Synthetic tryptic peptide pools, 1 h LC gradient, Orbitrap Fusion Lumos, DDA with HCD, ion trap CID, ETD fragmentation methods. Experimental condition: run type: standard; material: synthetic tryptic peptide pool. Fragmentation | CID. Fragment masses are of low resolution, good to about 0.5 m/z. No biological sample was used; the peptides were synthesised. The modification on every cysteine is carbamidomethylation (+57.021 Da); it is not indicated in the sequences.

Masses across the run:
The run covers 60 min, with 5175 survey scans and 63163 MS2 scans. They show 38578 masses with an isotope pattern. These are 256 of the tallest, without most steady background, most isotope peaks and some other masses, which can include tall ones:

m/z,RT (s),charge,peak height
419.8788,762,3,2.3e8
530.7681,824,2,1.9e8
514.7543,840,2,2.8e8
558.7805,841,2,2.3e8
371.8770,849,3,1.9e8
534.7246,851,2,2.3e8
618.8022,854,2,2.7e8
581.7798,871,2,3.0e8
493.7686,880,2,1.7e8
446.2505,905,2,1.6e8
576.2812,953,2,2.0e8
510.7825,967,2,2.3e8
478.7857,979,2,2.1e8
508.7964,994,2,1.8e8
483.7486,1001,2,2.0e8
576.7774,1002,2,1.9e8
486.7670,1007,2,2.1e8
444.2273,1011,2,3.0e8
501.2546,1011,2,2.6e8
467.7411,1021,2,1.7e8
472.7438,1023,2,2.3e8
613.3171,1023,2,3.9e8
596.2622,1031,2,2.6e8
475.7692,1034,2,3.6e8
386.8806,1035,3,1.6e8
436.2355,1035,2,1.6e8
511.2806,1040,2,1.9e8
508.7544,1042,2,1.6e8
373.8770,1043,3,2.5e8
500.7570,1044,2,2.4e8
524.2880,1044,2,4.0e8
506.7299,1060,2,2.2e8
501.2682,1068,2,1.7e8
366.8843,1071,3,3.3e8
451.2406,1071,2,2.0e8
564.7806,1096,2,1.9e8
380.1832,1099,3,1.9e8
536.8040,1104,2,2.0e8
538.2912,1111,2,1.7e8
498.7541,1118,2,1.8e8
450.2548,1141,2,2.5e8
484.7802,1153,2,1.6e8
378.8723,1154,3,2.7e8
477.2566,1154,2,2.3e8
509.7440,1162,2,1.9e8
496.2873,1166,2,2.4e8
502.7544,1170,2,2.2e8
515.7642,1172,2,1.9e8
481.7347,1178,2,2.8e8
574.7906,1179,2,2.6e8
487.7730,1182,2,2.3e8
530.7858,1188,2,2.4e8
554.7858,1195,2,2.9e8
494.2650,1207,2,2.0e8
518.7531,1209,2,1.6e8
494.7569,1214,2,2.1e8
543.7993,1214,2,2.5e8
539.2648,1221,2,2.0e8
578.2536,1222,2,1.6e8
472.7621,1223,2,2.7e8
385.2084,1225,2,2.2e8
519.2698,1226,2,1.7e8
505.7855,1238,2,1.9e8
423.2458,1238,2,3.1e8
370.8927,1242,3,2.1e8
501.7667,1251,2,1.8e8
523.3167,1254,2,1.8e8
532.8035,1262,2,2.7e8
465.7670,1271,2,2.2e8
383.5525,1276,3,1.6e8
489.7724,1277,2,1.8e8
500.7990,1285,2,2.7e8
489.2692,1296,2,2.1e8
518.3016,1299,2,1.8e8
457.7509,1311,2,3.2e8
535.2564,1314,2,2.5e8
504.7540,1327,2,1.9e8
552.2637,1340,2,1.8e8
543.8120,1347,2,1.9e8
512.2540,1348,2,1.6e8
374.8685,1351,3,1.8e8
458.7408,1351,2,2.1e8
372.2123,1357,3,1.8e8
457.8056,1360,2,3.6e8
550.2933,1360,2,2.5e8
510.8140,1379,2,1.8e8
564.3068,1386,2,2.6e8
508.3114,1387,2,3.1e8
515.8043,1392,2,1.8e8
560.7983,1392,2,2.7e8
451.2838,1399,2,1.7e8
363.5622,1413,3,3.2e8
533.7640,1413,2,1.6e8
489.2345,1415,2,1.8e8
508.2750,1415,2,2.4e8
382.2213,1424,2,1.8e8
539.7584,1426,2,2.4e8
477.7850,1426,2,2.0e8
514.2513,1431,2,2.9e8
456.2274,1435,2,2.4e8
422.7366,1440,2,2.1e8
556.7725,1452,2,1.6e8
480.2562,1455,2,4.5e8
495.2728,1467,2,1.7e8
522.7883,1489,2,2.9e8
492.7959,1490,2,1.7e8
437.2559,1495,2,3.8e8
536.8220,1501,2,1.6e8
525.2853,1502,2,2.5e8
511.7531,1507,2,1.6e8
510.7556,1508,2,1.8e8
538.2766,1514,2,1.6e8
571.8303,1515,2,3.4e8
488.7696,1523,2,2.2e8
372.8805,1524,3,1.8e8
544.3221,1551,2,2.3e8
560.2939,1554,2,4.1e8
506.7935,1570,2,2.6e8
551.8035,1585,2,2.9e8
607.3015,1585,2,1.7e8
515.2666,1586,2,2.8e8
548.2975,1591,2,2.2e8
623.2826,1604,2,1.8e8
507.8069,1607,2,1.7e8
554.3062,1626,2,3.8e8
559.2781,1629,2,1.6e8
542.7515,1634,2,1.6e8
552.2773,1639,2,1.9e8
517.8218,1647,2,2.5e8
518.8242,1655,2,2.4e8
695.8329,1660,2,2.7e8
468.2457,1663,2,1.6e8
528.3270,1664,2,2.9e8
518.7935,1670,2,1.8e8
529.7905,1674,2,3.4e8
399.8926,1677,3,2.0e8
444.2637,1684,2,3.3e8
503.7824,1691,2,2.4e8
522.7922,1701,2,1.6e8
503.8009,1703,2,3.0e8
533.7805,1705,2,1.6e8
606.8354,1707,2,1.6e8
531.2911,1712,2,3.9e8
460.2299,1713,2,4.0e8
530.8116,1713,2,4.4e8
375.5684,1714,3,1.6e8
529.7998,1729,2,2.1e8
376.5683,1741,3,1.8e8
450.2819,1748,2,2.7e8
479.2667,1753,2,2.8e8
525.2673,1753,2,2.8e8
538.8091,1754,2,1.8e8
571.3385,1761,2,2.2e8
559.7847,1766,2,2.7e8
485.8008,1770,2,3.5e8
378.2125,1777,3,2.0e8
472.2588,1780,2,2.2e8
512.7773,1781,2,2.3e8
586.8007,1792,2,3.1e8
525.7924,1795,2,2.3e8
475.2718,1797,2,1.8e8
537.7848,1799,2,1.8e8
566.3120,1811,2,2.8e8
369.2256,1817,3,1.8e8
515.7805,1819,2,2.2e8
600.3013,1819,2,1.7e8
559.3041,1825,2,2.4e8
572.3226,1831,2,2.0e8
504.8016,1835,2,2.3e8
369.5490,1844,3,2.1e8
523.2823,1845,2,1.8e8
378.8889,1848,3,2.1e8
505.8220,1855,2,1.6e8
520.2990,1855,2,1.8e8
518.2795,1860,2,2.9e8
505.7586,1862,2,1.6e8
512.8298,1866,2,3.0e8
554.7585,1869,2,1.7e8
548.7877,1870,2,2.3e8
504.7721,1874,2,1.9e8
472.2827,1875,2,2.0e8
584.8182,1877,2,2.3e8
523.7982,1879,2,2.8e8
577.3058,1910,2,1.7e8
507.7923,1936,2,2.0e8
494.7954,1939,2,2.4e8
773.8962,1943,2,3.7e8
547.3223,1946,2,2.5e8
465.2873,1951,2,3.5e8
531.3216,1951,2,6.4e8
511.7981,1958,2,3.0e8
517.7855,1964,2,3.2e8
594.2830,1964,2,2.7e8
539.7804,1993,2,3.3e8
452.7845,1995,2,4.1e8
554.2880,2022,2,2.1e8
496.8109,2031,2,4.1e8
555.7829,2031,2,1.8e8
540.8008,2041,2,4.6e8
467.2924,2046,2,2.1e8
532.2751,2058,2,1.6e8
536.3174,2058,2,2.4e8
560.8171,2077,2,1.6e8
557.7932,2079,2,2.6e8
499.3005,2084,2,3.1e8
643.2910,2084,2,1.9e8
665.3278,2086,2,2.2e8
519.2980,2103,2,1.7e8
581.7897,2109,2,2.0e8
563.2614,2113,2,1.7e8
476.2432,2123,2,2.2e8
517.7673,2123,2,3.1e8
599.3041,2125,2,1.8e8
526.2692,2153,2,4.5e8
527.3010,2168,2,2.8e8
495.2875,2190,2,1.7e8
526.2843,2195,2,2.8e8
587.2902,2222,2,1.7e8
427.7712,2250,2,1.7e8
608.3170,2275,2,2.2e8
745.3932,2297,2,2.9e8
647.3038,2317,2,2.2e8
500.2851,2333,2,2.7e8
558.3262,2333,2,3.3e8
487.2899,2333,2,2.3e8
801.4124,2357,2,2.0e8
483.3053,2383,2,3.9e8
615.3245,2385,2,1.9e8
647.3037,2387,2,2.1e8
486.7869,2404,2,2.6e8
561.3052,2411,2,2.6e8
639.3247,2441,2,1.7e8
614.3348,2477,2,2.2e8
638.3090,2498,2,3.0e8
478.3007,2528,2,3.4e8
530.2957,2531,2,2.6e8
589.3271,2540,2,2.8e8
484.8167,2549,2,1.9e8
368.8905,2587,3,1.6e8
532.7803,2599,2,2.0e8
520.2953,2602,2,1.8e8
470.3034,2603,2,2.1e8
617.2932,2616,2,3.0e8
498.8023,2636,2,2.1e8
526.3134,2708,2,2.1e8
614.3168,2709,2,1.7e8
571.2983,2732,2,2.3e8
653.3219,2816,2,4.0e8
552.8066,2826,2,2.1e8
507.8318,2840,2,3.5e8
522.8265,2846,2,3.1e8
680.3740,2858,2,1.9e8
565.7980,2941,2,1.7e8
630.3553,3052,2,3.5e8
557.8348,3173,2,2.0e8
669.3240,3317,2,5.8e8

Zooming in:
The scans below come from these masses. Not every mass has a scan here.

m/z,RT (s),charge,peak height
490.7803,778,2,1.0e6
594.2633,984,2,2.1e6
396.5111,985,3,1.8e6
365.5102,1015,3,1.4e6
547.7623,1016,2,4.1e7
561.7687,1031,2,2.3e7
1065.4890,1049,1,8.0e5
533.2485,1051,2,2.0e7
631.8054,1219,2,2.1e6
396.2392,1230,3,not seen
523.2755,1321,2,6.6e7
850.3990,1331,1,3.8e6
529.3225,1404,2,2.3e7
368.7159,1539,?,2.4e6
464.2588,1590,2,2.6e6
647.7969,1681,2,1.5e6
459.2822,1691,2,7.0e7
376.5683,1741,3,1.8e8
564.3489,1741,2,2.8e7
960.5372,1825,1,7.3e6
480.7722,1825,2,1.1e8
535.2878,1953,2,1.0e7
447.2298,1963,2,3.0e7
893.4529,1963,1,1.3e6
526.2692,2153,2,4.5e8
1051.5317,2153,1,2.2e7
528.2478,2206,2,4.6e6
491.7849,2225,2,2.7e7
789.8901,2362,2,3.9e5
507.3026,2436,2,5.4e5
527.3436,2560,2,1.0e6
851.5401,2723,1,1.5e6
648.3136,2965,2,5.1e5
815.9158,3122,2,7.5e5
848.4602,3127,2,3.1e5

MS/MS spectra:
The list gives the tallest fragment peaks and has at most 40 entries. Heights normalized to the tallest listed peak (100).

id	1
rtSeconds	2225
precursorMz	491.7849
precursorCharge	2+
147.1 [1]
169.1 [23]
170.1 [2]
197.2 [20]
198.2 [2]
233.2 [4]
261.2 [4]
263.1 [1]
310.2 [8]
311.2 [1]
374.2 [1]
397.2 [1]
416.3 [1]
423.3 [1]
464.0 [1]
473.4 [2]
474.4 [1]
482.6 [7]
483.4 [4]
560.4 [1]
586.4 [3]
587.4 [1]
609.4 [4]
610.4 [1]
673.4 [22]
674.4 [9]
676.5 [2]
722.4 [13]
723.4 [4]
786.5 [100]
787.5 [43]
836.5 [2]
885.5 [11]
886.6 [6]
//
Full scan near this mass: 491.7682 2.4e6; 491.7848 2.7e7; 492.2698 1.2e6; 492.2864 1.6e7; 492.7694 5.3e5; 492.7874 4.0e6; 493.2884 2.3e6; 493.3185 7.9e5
Annotation:
147.1 y1
169.1 a2
197.2 b2
310.2 y2 or b3
397.2 b4
423.3 y3
586.4 y4
587.4 y4 isotope
673.4 y5 or b6
786.5 y6
787.5 y6 isotope
836.5 b7
885.5 y7
886.6 y7 isotope
Top candidate: PVLSYLYK (99%)

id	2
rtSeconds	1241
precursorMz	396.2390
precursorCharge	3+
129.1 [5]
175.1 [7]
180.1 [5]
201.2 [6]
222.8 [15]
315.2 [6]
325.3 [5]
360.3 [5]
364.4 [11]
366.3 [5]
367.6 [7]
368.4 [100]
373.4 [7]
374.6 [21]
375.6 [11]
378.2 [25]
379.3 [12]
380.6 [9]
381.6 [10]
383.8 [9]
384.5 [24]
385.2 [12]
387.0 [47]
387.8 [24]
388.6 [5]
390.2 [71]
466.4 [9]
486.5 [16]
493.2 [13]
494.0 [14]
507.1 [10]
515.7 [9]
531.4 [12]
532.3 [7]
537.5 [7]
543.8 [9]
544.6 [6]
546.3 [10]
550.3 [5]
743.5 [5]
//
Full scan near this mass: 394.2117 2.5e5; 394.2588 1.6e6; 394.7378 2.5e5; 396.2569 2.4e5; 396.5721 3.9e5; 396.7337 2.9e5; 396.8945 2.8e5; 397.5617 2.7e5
Annotation: -
Top candidate: no confident match

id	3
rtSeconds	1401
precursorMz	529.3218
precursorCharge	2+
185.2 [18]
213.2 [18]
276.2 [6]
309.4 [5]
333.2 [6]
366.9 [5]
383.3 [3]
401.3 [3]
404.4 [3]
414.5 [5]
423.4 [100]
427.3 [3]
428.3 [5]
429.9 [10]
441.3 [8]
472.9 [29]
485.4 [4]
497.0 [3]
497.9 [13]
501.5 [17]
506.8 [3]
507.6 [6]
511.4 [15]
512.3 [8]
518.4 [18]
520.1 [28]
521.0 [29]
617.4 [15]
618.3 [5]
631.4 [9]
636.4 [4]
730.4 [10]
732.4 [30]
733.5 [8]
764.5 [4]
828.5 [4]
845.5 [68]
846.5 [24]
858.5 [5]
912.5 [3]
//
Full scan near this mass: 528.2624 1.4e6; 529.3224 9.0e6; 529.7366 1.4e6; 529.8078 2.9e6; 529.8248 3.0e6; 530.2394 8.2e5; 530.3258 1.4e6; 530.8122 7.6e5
Annotation:
185.2 a2
213.2 b2
276.2 y2
366.9 y6++
404.4 y3
423.4 y7++
441.3 b4
472.9 y8++
518.4 y4
617.4 y5
618.3 y5 isotope
636.4 b6-H2O
732.4 y6
733.5 y6 isotope
764.5 b7-H2O
828.5 y7-NH3
845.5 y7
846.5 y7 isotope
Top candidate: IVLDVNKTR (99%)

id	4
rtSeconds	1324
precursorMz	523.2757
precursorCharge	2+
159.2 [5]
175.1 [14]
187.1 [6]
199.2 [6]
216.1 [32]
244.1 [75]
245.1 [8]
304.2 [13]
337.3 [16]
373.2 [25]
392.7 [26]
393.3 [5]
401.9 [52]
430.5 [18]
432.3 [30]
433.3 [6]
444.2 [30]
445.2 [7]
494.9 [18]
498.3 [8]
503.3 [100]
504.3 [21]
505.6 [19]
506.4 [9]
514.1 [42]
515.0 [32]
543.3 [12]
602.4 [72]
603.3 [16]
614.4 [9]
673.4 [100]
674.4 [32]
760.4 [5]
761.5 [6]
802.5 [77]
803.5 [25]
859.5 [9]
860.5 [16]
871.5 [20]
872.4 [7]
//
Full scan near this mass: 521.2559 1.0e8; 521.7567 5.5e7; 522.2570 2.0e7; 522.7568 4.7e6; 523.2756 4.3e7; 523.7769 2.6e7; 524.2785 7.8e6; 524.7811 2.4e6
Annotation:
159.2 imm. W
175.1 y1
216.1 a2
244.1 b2
304.2 y2
337.3 y6++
373.2 b3
392.7 y7-H2O++
401.9 y7++
432.3 y3
433.3 y3 isotope
444.2 b4
445.2 b4 isotope
494.9 y8++
503.3 y4
504.3 y4 isotope
514.1 parent-H2O++
543.3 b5
602.4 y5
603.3 y5 isotope
614.4 b6
673.4 y6
674.4 y6 isotope
802.5 y7
803.5 y7 isotope
871.5 b8
872.4 b8 isotope
Top candidate: GWEAVAKER (99%)

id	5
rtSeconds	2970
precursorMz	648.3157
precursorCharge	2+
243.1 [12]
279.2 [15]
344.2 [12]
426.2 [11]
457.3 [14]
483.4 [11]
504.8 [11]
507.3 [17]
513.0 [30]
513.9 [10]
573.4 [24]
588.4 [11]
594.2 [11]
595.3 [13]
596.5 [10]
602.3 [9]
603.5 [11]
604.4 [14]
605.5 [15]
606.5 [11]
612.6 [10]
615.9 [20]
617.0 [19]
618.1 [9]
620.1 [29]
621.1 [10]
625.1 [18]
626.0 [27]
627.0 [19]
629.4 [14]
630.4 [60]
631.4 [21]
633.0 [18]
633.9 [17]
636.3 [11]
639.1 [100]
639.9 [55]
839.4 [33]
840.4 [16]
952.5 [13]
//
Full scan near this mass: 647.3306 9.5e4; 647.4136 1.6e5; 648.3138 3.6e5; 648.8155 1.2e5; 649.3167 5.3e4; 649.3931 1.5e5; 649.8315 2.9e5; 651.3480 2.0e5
Annotation:
344.2 b3
457.3 b4
588.4 b5
595.3 y5
639.1 parent-H2O++
839.4 y7
840.4 y7 isotope
952.5 y8
Top candidate: DDLIMLDFGEK (90%)

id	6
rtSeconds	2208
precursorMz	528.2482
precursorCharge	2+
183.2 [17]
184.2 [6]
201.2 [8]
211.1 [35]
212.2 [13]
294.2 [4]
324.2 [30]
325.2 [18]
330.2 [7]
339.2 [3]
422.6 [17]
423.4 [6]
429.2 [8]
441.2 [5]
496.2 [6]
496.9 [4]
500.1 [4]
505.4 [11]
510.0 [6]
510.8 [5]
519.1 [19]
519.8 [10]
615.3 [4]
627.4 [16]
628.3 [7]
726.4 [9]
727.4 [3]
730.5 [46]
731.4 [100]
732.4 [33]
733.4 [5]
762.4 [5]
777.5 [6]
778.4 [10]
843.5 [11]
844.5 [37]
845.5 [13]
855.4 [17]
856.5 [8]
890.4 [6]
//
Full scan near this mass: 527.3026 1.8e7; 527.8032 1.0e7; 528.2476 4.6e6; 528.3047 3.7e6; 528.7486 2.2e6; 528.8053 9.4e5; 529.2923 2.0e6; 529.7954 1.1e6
Annotation:
183.2 b2-H2O
201.2 b2
294.2 y2
330.2 b3
429.2 b4
441.2 y3
519.1 parent-H2O++
615.3 b5
627.4 y4
628.3 y4 isotope
726.4 y5
727.4 y5 isotope
762.4 b6
855.4 y6
856.5 y6 isotope
890.4 b7
Top candidate: AEEVWM[+15.9949]KF (99%)

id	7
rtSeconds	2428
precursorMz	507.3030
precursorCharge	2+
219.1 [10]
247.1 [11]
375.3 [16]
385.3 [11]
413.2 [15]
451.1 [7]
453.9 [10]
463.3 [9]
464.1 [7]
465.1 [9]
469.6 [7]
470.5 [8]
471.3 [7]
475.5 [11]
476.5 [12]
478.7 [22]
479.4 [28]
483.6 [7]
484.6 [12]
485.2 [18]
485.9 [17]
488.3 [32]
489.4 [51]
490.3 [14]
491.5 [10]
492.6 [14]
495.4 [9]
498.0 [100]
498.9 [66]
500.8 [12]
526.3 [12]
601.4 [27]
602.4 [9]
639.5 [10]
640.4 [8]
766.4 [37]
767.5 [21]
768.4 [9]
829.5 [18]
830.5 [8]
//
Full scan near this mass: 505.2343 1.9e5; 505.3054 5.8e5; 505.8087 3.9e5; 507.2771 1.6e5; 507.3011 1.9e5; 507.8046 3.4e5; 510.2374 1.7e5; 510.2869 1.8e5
Annotation:
375.3 y3
413.2 b4
451.1 y8++
470.5 y4-H2O
488.3 y4
498.0 parent-H2O++
526.3 b5
601.4 y5
602.4 y5 isotope
639.5 b6
829.5 y7
830.5 y7 isotope
Top candidate: LADIILEAR (99%)

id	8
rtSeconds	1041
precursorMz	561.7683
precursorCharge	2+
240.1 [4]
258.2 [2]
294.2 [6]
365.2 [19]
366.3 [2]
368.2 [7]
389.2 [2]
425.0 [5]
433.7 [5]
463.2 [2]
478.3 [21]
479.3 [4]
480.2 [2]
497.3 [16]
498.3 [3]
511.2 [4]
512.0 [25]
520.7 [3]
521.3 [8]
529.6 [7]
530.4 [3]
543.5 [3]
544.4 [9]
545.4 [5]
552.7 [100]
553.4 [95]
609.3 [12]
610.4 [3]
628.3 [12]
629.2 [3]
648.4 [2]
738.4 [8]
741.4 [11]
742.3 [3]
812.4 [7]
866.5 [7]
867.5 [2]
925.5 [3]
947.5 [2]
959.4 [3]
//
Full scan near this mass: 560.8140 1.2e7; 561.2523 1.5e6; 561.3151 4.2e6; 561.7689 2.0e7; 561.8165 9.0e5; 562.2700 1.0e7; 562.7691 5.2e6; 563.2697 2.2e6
Annotation:
240.1 b2-NH3
294.2 y2
365.2 y3
366.3 y3 isotope
368.2 b3-NH3
433.7 y7++
478.3 y4
479.3 y4 isotope
497.3 b4-NH3
498.3 b4-NH3 isotope
552.7 parent-H2O++
609.3 y5
610.4 y5 isotope
628.3 b5-NH3
629.2 b5-NH3 isotope
738.4 y6
741.4 b6-NH3
742.3 b6-NH3 isotope
812.4 b7-NH3
866.5 y7
867.5 y7 isotope
959.4 b8-NH3
Top candidate: QQQEMLAM[+15.9949]K (99%)

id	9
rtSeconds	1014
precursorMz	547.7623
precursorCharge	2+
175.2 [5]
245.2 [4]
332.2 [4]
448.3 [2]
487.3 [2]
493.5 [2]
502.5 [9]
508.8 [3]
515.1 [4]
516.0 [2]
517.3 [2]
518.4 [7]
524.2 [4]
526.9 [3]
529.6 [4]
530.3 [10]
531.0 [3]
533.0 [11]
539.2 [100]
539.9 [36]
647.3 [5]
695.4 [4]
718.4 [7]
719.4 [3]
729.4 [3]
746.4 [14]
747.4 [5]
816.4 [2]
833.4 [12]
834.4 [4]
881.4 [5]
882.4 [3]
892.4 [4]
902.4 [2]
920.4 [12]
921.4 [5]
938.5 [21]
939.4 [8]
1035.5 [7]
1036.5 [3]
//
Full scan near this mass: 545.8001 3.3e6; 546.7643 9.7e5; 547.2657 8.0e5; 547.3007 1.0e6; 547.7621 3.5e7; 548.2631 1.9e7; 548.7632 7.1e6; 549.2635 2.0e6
Annotation:
175.2 y1
245.2 y2-NH3
332.2 y3-NH3
448.3 y4
487.3 b4
539.2 parent-H2O++
647.3 b5
695.4 y6
718.4 a6
729.4 b6-NH3
746.4 b6
747.4 b6 isotope
816.4 b7-NH3
833.4 b7
834.4 b7 isotope
881.4 y7
882.4 y7 isotope
892.4 a8
902.4 b8-H2O
920.4 b8
938.5 y8
939.4 y8 isotope
Top candidate: RGWSCVSSR (99%)

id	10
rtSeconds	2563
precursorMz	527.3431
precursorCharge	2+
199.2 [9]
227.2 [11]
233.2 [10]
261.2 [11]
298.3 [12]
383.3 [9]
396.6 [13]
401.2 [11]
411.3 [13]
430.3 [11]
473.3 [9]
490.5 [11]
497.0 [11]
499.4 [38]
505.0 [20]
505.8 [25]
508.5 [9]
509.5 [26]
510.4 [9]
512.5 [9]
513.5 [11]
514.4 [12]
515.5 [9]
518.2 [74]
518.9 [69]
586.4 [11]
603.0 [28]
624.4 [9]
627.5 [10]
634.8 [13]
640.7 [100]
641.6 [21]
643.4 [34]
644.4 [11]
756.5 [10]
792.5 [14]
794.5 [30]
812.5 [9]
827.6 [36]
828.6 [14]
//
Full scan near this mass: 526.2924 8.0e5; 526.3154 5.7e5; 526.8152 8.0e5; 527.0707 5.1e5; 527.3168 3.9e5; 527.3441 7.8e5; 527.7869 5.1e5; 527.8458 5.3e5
Annotation:
199.2 a2
227.2 b2
298.3 b3
383.3 a4
411.3 b4
430.3 y4
518.2 parent-H2O++
586.4 y6
624.4 b7
643.4 y7
644.4 y7 isotope
756.5 y8
827.6 y9
828.6 y9 isotope
Top candidate: LIALGGVIAAR (99%)

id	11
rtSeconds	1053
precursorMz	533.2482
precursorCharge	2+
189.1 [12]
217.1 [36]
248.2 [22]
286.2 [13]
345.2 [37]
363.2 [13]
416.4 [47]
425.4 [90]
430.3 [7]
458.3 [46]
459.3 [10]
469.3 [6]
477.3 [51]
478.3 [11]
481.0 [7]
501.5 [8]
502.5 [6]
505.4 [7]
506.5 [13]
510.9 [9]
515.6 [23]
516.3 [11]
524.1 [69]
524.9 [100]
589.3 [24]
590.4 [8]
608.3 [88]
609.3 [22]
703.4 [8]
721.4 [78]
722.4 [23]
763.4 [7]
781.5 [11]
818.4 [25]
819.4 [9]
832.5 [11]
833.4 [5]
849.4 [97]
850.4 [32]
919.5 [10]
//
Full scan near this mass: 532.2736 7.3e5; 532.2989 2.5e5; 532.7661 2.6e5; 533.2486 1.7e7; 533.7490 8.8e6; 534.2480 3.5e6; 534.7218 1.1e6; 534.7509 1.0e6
Annotation:
189.1 a2
217.1 b2
248.2 y2
345.2 b3
363.2 y3
425.4 y7++
430.3 a4
458.3 b4
459.3 b4 isotope
477.3 y4
478.3 y4 isotope
524.1 parent-H2O++
589.3 b5
608.3 y5
609.3 y5 isotope
721.4 y6
722.4 y6 isotope
818.4 b7
819.4 b7 isotope
832.5 y7-NH3
833.4 y7-NH3 isotope
849.4 y7
850.4 y7 isotope
919.5 b8
Top candidate: SEQLMNDTK (99%)

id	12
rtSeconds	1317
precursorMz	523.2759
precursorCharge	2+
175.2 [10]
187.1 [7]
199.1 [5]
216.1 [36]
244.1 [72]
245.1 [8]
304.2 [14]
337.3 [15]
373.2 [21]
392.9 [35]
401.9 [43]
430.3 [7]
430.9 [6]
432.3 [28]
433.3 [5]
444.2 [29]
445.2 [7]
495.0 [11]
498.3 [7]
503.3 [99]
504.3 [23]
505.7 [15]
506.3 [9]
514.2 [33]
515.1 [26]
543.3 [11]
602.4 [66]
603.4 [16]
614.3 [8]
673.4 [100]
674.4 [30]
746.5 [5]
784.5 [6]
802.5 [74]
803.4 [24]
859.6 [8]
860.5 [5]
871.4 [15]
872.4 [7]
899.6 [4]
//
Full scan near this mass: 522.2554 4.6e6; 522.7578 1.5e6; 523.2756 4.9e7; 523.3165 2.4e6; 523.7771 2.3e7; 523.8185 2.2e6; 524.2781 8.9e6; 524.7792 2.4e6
Same precursor as scan 4 and at about the same time. Shared peaks include that scan's y3, y4, y5, y6, y6++, y7, y7++ and y8++.
Annotation:
175.2 y1
216.1 a2
244.1 b2
304.2 y2
337.3 y6++
373.2 b3
392.9 y7-H2O++
401.9 y7++
432.3 y3
433.3 y3 isotope
444.2 b4
445.2 b4 isotope
495.0 y8++
503.3 y4
504.3 y4 isotope
514.2 parent-H2O++
543.3 b5
602.4 y5
603.4 y5 isotope
614.3 b6
673.4 y6
674.4 y6 isotope
784.5 y7-H2O
802.5 y7
803.4 y7 isotope
871.4 b8
872.4 b8 isotope
Top candidate: GWEAVAKER (99%)

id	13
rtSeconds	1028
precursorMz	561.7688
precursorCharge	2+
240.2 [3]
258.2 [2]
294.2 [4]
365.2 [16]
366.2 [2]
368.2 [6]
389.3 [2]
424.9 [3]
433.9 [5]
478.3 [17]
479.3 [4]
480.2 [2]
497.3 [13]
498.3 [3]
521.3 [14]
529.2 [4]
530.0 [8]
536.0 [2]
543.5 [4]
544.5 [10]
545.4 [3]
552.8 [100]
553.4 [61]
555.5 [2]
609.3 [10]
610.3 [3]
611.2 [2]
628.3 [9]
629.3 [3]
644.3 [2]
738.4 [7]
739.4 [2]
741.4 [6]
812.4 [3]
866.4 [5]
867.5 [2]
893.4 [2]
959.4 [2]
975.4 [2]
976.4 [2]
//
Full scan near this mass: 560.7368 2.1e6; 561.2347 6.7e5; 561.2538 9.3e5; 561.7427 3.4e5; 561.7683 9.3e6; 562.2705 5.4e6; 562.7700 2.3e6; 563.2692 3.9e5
Same precursor as scan 8 and at about the same time. Shared peaks include scan 8's y2, y3, y4, y5, y6, y7 and y7++.
Annotation:
240.2 b2-NH3
294.2 y2
365.2 y3
366.2 y3 isotope
368.2 b3-NH3
433.9 y7++
478.3 y4
479.3 y4 isotope
497.3 b4-NH3
498.3 b4-NH3 isotope
552.8 parent-H2O++
609.3 y5
610.3 y5 isotope
628.3 b5-NH3
629.3 b5-NH3 isotope
738.4 y6
739.4 y6 isotope
741.4 b6-NH3
812.4 b7-NH3
866.4 y7
867.5 y7 isotope
959.4 b8-NH3
Top candidate: QQQEMLAM[+15.9949]K (99%)

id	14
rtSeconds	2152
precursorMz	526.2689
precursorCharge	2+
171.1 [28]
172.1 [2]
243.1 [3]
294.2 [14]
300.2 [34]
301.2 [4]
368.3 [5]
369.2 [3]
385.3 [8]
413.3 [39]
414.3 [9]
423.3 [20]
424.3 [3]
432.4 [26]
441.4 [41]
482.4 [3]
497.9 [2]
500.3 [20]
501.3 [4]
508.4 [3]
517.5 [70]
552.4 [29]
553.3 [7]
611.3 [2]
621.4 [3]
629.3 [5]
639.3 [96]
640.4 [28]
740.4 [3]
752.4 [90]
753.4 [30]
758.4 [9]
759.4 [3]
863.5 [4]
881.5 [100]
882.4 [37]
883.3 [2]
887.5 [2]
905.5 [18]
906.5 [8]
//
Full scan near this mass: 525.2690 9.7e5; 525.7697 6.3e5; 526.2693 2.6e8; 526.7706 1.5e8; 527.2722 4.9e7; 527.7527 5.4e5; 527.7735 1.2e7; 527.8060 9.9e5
Annotation:
171.1 b2
294.2 y2
300.2 b3
385.3 a4
413.3 b4
414.3 b4 isotope
423.3 y3
424.3 y3 isotope
432.4 y7-H2O++
441.4 y7++
482.4 b5-H2O
497.9 y8++
500.3 b5
501.3 b5 isotope
517.5 parent-H2O++
552.4 y4
553.3 y4 isotope
611.3 b6-H2O
621.4 y5-H2O
629.3 b6
639.3 y5
640.4 y5 isotope
740.4 b7-H2O
752.4 y6
753.4 y6 isotope
758.4 b7
759.4 b7 isotope
863.5 y7-H2O
881.5 y7
882.4 y7 isotope
887.5 b8-H2O
905.5 b8
906.5 b8 isotope
Top candidate: GLELSEEFK (99%)

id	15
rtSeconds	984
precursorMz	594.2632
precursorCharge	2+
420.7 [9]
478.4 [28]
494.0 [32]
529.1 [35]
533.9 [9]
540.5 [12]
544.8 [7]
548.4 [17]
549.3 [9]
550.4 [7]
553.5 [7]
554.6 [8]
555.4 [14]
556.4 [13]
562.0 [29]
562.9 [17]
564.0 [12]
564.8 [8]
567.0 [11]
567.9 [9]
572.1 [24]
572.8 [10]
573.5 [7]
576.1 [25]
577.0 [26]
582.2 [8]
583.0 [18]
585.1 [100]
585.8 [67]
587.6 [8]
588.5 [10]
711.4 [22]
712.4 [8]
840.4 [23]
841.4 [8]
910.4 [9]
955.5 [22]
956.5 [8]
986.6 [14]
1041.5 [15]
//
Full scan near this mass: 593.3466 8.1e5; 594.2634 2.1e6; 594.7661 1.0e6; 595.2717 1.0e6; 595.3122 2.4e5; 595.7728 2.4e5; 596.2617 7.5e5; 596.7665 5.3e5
Annotation:
420.7 y6++
478.4 y7++
529.1 y8++
548.4 y4
585.1 parent-H2O++
711.4 y5
712.4 y5 isotope
840.4 y6
841.4 y6 isotope
910.4 b7
955.5 y7
956.5 y7 isotope
1041.5 b8
Top candidate: MTDEYNRMK (99%)

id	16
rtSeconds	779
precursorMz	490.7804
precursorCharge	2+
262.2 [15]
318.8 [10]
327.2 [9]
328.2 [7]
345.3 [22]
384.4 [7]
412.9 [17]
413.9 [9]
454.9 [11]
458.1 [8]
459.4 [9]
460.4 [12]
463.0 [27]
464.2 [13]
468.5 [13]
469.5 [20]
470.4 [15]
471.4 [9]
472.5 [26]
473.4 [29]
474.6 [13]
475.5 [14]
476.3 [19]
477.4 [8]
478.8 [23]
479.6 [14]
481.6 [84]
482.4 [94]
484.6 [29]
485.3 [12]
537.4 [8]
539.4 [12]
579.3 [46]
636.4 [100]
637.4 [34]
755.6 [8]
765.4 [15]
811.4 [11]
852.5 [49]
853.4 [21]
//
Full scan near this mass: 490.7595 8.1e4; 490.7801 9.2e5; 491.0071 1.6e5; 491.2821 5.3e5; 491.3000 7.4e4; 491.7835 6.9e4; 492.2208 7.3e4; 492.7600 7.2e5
Annotation:
318.8 y6++
327.2 b3-H2O
345.3 b3
481.6 parent-H2O++
539.4 y5 or b5
636.4 y6
637.4 y6 isotope
765.4 y7
852.5 y8
853.4 y8 isotope
Top candidate: KSEPPAPVR (98%)

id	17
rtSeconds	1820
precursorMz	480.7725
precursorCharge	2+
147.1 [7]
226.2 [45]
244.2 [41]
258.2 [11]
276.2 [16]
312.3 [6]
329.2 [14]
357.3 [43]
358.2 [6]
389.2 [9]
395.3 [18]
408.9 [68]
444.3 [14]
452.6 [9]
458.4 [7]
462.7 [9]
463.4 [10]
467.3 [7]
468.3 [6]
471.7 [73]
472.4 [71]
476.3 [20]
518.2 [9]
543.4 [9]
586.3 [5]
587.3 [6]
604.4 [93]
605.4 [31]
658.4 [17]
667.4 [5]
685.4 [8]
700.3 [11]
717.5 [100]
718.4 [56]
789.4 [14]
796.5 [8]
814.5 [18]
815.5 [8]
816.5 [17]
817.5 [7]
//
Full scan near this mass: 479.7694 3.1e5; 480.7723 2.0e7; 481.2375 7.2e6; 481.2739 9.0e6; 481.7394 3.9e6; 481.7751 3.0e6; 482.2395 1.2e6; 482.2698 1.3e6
Annotation:
147.1 y1
226.2 b3-H2O
244.2 b3
258.2 y2-H2O
276.2 y2
329.2 a4
357.3 b4
358.2 b4 isotope
389.2 y3
408.9 y7++
452.6 y8++
458.4 y4-H2O
467.3 b5-H2O
471.7 parent-H2O++
476.3 y4
586.3 y5-H2O
587.3 y5-NH3
604.4 y5
605.4 y5 isotope
667.4 b7-H2O
685.4 b7
717.5 y6
718.4 y6 isotope
796.5 b8-H2O
814.5 b8
815.5 b8 isotope
816.5 y7
817.5 y7 isotope
Top candidate: GSVLQSIEK (99%)

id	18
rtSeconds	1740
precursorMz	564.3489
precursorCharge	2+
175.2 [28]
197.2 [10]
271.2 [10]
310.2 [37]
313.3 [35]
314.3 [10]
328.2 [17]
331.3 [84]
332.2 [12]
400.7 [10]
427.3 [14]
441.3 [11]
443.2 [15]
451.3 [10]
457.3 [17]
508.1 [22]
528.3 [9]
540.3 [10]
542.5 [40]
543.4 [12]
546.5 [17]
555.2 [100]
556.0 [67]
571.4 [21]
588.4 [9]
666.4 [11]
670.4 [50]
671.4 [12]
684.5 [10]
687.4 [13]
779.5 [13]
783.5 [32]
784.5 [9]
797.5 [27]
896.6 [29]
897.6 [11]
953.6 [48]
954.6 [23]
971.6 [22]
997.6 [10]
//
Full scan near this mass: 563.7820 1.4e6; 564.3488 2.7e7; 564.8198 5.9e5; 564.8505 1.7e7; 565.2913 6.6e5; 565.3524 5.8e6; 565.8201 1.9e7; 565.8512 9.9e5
Annotation:
175.2 y1
197.2 b2-H2O
310.2 b3-H2O
313.3 y2-H2O
328.2 b3
331.3 y2
441.3 b4
457.3 y7++
508.1 y8++
540.3 b5
555.2 parent-H2O++
571.4 y4-NH3
588.4 y4
670.4 y5-NH3
671.4 y5-NH3 isotope
687.4 y5
779.5 b7-H2O
783.5 y6-NH3
784.5 y6-NH3 isotope
797.5 b7
896.6 y7-NH3
897.6 y7-NH3 isotope
953.6 b8
954.6 b8 isotope
997.6 y8-NH3
Top candidate: ITLLVQERR (99%)

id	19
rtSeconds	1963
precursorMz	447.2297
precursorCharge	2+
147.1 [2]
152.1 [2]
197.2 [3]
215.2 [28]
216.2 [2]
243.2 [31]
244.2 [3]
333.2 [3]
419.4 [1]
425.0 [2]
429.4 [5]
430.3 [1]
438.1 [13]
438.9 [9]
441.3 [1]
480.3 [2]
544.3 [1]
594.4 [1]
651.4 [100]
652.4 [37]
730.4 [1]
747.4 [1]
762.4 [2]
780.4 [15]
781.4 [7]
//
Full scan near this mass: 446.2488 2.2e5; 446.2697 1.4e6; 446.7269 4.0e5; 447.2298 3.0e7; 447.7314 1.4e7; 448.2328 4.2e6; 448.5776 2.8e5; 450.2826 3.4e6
Annotation:
215.2 a2
243.2 b2
333.2 y2
438.1 parent-H2O++
480.3 y3
651.4 y5
652.4 y5 isotope
747.4 b6
762.4 y6-H2O
780.4 y6
781.4 y6 isotope
Top candidate: LEGNFWK (99%)

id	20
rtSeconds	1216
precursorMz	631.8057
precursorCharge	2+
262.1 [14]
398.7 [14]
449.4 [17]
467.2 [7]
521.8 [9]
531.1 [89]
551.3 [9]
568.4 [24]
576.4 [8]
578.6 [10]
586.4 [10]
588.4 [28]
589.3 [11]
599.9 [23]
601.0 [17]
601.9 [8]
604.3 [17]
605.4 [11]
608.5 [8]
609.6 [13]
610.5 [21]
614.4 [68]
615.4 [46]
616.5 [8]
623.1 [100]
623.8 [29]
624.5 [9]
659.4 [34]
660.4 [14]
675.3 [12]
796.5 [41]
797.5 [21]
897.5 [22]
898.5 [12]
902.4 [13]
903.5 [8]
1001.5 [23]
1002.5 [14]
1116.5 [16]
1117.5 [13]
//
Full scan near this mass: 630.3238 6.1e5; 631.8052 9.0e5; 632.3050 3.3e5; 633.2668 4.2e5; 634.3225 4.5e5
Annotation:
262.1 y2
398.7 y7++
449.4 y8++
467.2 b4
531.1 y9++
576.4 a5
588.4 y5
589.3 y5 isotope
604.3 b5
623.1 parent-H2O++
659.4 y6
660.4 y6 isotope
675.3 b6
796.5 y7
797.5 y7 isotope
897.5 y8
898.5 y8 isotope
902.4 b8
903.5 b8 isotope
1001.5 b9
1002.5 b9 isotope
1116.5 b10
1117.5 b10 isotope
Top candidate: SDYTHANLVDK (99%)

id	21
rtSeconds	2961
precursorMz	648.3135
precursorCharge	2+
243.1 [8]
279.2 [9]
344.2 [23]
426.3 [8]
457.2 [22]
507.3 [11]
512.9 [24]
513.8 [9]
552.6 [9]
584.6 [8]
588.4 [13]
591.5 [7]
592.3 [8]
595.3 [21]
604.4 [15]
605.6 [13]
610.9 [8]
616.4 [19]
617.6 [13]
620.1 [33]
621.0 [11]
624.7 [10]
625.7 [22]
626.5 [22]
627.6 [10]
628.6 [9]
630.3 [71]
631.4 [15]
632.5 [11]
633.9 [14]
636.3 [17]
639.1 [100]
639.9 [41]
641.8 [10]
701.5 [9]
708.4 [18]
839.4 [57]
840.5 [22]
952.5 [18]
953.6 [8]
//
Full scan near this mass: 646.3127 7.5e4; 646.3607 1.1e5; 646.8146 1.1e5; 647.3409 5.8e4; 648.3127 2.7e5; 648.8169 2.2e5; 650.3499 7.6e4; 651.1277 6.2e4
The same precursor as scan 5 and at about the same time. Shared peaks include scan 5's b3, b4, b5, y5, y7 and y8.
Annotation:
344.2 b3
457.2 b4
588.4 b5
595.3 y5
639.1 parent-H2O++
701.5 b6
708.4 y6
839.4 y7
840.5 y7 isotope
952.5 y8
953.6 y8 isotope
Top candidate: DDLIMLDFGEK (90%)

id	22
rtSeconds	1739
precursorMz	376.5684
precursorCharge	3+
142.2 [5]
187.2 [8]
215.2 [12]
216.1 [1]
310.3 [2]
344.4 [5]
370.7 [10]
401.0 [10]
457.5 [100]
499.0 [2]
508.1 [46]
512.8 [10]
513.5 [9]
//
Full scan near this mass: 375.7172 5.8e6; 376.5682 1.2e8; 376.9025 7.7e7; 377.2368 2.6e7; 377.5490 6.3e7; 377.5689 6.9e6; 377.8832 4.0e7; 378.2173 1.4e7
Annotation:
187.2 a2
215.2 b2
310.3 b3-H2O
344.4 y5++
370.7 parent-H2O+++
401.0 y6++
457.5 y7++
499.0 y8-H2O++
508.1 y8++
Top candidate: ITLLVQERR (99%)

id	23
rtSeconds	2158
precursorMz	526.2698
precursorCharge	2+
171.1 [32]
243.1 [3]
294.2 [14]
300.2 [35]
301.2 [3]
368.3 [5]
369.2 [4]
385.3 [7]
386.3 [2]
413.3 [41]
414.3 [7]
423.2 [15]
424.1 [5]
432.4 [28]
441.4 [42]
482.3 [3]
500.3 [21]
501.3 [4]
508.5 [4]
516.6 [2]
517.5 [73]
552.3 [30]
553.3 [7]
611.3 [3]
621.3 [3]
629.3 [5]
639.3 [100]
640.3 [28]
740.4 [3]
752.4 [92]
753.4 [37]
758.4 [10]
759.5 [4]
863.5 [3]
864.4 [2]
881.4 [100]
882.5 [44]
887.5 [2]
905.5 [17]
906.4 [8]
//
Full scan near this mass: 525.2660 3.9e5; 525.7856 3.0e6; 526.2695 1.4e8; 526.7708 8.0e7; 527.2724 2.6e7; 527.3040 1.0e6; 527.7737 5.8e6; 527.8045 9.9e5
The same precursor as scan 14 and at about the same time. Recurring here: scan 14's b8, y2, y3, y4, y5, y6, y7 and y7++.
Annotation:
171.1 b2
294.2 y2
300.2 b3
385.3 a4
413.3 b4
414.3 b4 isotope
423.2 y3
424.1 y3 isotope
432.4 y7-H2O++
441.4 y7++
482.3 b5-H2O
500.3 b5
501.3 b5 isotope
517.5 parent-H2O++
552.3 y4
553.3 y4 isotope
611.3 b6-H2O
621.3 y5-H2O
629.3 b6
639.3 y5
640.3 y5 isotope
740.4 b7-H2O
752.4 y6
753.4 y6 isotope
758.4 b7
759.5 b7 isotope
863.5 y7-H2O
881.4 y7
882.5 y7 isotope
887.5 b8-H2O
905.5 b8
906.4 b8 isotope
Top candidate: GLELSEEFK (99%)

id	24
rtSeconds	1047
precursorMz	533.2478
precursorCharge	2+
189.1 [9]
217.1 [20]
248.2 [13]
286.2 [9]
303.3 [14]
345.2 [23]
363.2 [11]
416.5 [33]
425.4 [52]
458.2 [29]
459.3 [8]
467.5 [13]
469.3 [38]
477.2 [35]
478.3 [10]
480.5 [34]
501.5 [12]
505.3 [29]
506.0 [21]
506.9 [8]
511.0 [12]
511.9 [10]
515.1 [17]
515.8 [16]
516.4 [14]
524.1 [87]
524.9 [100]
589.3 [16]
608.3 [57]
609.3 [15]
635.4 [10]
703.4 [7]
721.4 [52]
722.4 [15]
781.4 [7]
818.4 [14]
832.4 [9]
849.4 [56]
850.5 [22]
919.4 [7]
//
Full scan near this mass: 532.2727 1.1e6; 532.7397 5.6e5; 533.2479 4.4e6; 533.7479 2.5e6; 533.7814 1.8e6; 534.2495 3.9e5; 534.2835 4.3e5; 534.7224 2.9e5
The same precursor as scan 11 and at about the same time. Shared peaks include that scan's b8, y2, y3, y4, y5, y6, y7 and y7++.
Annotation:
189.1 a2
217.1 b2
248.2 y2
345.2 b3
363.2 y3
425.4 y7++
458.2 b4
477.2 y4
478.3 y4 isotope
524.1 parent-H2O++
589.3 b5
608.3 y5
609.3 y5 isotope
721.4 y6
722.4 y6 isotope
818.4 b7
832.4 y7-NH3
849.4 y7
850.5 y7 isotope
919.4 b8
Top candidate: SEQLMNDTK (99%)

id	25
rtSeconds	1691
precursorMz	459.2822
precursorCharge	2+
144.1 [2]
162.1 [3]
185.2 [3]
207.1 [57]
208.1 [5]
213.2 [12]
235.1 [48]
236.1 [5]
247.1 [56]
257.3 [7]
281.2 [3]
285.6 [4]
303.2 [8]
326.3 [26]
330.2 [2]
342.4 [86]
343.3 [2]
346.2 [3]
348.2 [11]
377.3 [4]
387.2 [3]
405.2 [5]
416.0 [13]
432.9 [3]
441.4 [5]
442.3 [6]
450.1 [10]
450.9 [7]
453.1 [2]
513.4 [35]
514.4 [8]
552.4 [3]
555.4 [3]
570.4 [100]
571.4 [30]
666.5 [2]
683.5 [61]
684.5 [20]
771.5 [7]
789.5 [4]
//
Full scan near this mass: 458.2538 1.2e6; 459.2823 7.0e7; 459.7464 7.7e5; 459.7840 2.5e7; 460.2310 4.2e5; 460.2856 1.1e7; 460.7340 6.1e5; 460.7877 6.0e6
Annotation:
207.1 a2
235.1 b2
257.3 y4++
303.2 y2
330.2 b3-H2O
342.4 y6++
348.2 b3
387.2 b4-H2O
405.2 b4
450.1 parent-H2O++
513.4 y4
514.4 y4 isotope
552.4 y5-H2O
570.4 y5
571.4 y5 isotope
666.5 y6-NH3
683.5 y6
684.5 y6 isotope
771.5 b7
Top candidate: FSLGPLRK (99%)

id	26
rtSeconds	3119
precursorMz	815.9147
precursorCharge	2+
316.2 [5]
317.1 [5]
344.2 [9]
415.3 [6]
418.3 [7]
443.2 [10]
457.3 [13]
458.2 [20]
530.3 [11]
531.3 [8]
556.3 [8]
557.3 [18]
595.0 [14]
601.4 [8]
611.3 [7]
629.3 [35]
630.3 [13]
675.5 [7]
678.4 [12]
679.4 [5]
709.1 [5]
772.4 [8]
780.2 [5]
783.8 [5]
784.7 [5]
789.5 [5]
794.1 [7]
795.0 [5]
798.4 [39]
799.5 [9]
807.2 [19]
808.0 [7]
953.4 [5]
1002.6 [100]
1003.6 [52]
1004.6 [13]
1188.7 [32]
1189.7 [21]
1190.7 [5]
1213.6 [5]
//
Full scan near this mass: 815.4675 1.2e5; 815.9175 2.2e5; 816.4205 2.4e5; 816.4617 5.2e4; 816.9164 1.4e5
Annotation:
316.2 a3
344.2 b3
415.3 a4
418.3 y4
443.2 b4
531.3 y5
595.0 y10++
601.4 a5
611.3 b5-H2O
629.3 b5
630.3 b5 isotope
678.4 y6
679.4 y6 isotope
709.1 y12++
807.2 parent-H2O++
953.4 b8
1002.6 y9
1003.6 y9 isotope
1188.7 y10
1189.7 y10 isotope
1213.6 b10
Top candidate: VDEVWPNLFIGDAR (99%)

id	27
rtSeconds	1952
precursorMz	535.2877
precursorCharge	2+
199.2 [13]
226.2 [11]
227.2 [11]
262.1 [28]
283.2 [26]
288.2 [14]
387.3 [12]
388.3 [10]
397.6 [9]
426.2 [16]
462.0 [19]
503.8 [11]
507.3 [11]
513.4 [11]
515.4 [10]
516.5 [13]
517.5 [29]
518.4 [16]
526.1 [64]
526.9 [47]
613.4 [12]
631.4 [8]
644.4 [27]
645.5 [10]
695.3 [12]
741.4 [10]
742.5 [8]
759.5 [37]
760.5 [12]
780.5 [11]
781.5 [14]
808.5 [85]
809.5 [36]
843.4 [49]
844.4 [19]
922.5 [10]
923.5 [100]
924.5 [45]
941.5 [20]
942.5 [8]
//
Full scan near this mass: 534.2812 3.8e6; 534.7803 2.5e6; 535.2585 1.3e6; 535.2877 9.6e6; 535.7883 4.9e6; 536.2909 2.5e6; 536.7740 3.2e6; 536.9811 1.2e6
Annotation:
262.1 y2
283.2 a2
426.2 b3
462.0 y7++
526.1 parent-H2O++
644.4 y5
645.5 y5 isotope
695.3 b5
741.4 y6-H2O
759.5 y6
760.5 y6 isotope
780.5 a6
808.5 b6
809.5 b6 isotope
922.5 y7
923.5 b7
924.5 b7 isotope
Top candidate: FYDRLIDK (99%)

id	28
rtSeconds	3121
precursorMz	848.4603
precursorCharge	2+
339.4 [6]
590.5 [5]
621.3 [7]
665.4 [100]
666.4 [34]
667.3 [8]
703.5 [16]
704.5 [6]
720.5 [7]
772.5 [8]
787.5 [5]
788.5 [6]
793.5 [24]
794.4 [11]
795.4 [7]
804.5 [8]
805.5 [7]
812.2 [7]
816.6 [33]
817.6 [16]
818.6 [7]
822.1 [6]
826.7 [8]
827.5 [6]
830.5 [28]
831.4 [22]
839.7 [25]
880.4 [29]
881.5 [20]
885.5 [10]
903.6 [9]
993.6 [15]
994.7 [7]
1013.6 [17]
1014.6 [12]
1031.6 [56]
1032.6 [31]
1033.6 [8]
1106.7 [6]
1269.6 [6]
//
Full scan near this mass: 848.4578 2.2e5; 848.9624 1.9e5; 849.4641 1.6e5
Annotation:
590.5 b5
665.4 y5
666.4 y5 isotope
703.5 b6
704.5 b6 isotope
788.5 a7
793.5 y6
794.4 y6 isotope
816.6 b7
817.6 b7 isotope
839.7 parent-H2O++
880.4 y7
881.5 y7 isotope
885.5 b8-H2O
903.6 b8
993.6 y8
994.7 y8 isotope
1013.6 b9-H2O
1031.6 b9
1032.6 b9 isotope
1106.7 y9
1269.6 y10
Top candidate: IAEIYILSQPFM[+15.9949]VR (90%)

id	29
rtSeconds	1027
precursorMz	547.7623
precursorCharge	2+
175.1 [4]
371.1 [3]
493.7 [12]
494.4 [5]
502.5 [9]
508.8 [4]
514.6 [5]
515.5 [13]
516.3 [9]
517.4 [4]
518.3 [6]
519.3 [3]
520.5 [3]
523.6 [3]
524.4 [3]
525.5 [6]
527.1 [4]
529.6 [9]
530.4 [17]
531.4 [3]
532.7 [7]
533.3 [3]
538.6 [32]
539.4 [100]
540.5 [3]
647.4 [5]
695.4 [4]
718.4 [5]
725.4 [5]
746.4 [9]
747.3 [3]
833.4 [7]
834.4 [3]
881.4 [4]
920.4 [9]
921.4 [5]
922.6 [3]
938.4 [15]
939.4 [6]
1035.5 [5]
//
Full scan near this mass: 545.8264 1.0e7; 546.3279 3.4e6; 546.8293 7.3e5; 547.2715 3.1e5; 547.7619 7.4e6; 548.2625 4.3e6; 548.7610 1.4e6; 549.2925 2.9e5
The same precursor as scan 9 and at about the same time. Shared peaks include scan 9's b5, b6, b7, b8, y1, y6, y7 and y8.
Annotation:
175.1 y1
538.6 parent-H2O++
647.4 b5
695.4 y6
718.4 a6
746.4 b6
747.3 b6 isotope
833.4 b7
834.4 b7 isotope
881.4 y7
920.4 b8
938.4 y8
939.4 y8 isotope
Top candidate: RGWSCVSSR (99%)

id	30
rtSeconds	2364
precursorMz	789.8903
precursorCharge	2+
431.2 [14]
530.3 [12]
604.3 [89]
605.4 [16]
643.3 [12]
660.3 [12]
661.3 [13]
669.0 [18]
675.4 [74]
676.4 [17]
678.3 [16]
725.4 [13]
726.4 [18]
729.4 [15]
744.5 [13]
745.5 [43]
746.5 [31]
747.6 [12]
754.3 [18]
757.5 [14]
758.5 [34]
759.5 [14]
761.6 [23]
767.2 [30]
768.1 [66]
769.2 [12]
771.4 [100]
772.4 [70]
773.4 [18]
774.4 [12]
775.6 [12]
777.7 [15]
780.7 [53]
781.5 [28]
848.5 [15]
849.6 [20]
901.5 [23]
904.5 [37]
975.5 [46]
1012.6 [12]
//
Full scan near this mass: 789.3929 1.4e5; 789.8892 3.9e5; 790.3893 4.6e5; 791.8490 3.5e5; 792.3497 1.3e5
Annotation:
604.3 y5
605.4 y5 isotope
660.3 b6-H2O
669.0 y12++
675.4 y6
676.4 y6 isotope
678.3 b6
780.7 parent-H2O++
901.5 y8
904.5 b8
975.5 b9
Top candidate: LECSGMIIAPCSLK (90%)

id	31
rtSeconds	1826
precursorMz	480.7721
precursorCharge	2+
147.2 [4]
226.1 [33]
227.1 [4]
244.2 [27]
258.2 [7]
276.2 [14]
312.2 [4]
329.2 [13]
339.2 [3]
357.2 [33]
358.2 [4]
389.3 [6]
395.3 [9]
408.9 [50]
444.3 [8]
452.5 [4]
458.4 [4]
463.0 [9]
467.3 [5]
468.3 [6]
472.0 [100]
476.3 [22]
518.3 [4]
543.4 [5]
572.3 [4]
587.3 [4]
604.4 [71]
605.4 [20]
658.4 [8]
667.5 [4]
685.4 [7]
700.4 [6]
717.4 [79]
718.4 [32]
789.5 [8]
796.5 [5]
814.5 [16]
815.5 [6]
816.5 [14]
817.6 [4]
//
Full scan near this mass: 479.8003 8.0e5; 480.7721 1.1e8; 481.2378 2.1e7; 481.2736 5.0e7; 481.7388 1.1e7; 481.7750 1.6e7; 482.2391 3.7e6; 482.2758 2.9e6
The same precursor as scan 17 and at about the same time. Shared peaks include that scan's y2, y3, y4, y5, y6, y7, y7++ and y8++.
Annotation:
147.2 y1
226.1 b3-H2O
244.2 b3
258.2 y2-H2O
276.2 y2
329.2 a4
339.2 b4-H2O
357.2 b4
358.2 b4 isotope
389.3 y3
408.9 y7++
452.5 y8++
458.4 y4-H2O
467.3 b5-H2O
468.3 b5-NH3
472.0 parent-H2O++
476.3 y4
572.3 b6
587.3 y5-NH3
604.4 y5
605.4 y5 isotope
667.5 b7-H2O
685.4 b7
700.4 y6-NH3
717.4 y6
718.4 y6 isotope
796.5 b8-H2O
814.5 b8
815.5 b8 isotope
816.5 y7
817.6 y7 isotope
Top candidate: GSVLQSIEK (99%)

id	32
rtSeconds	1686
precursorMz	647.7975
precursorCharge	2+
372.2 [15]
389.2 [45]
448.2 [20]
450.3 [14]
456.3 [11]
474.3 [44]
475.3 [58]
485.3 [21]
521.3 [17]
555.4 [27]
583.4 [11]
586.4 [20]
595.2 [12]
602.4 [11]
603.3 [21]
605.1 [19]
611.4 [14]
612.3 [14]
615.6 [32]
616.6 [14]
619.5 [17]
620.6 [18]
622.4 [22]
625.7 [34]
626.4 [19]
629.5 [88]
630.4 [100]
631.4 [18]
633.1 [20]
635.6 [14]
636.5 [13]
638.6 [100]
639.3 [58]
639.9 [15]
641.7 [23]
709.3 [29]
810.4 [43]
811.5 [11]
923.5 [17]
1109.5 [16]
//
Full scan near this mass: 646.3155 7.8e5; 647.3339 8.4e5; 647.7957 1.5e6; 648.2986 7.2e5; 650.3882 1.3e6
Annotation:
372.2 b3
450.3 y3
485.3 b4
521.3 y4
555.4 y9++
586.4 b5
619.5 y10++
622.4 y5
638.6 parent-H2O++
709.3 y6
810.4 y7
811.5 y7 isotope
923.5 y8
1109.5 y9
Top candidate: GQWLTSTACDR (99%)

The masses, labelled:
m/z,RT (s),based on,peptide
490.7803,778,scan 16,KSEPPAPVR
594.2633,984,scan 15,MTDEYNRMK
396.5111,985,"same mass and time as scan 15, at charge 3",MTDEYNRMK
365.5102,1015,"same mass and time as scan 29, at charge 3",RGWSCVSSR
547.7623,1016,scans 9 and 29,RGWSCVSSR
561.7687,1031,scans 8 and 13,QQQEMLAM[+15.9949]K
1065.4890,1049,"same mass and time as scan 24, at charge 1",SEQLMNDTK
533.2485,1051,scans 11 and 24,SEQLMNDTK
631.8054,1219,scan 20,SDYTHANLVDK
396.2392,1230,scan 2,not assigned
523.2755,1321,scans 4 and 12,GWEAVAKER
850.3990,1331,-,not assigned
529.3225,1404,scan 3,IVLDVNKTR
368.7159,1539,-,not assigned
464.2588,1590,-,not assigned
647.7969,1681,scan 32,GQWLTSTACDR
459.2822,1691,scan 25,FSLGPLRK
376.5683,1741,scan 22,ITLLVQERR
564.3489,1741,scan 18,ITLLVQERR
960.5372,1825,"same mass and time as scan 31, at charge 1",GSVLQSIEK
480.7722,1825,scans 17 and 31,GSVLQSIEK
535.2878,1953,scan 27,FYDRLIDK
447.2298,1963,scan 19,LEGNFWK
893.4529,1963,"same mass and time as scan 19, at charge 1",LEGNFWK
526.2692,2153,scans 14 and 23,GLELSEEFK
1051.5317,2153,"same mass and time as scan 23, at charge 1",GLELSEEFK
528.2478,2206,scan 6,AEEVWM[+15.9949]KF
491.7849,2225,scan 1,PVLSYLYK
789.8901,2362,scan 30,LECSGMIIAPCSLK
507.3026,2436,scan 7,LADIILEAR
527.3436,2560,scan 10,LIALGGVIAAR
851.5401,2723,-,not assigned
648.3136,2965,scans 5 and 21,DDLIMLDFGEK
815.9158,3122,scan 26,VDEVWPNLFIGDAR
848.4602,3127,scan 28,IAEIYILSQPFM[+15.9949]VR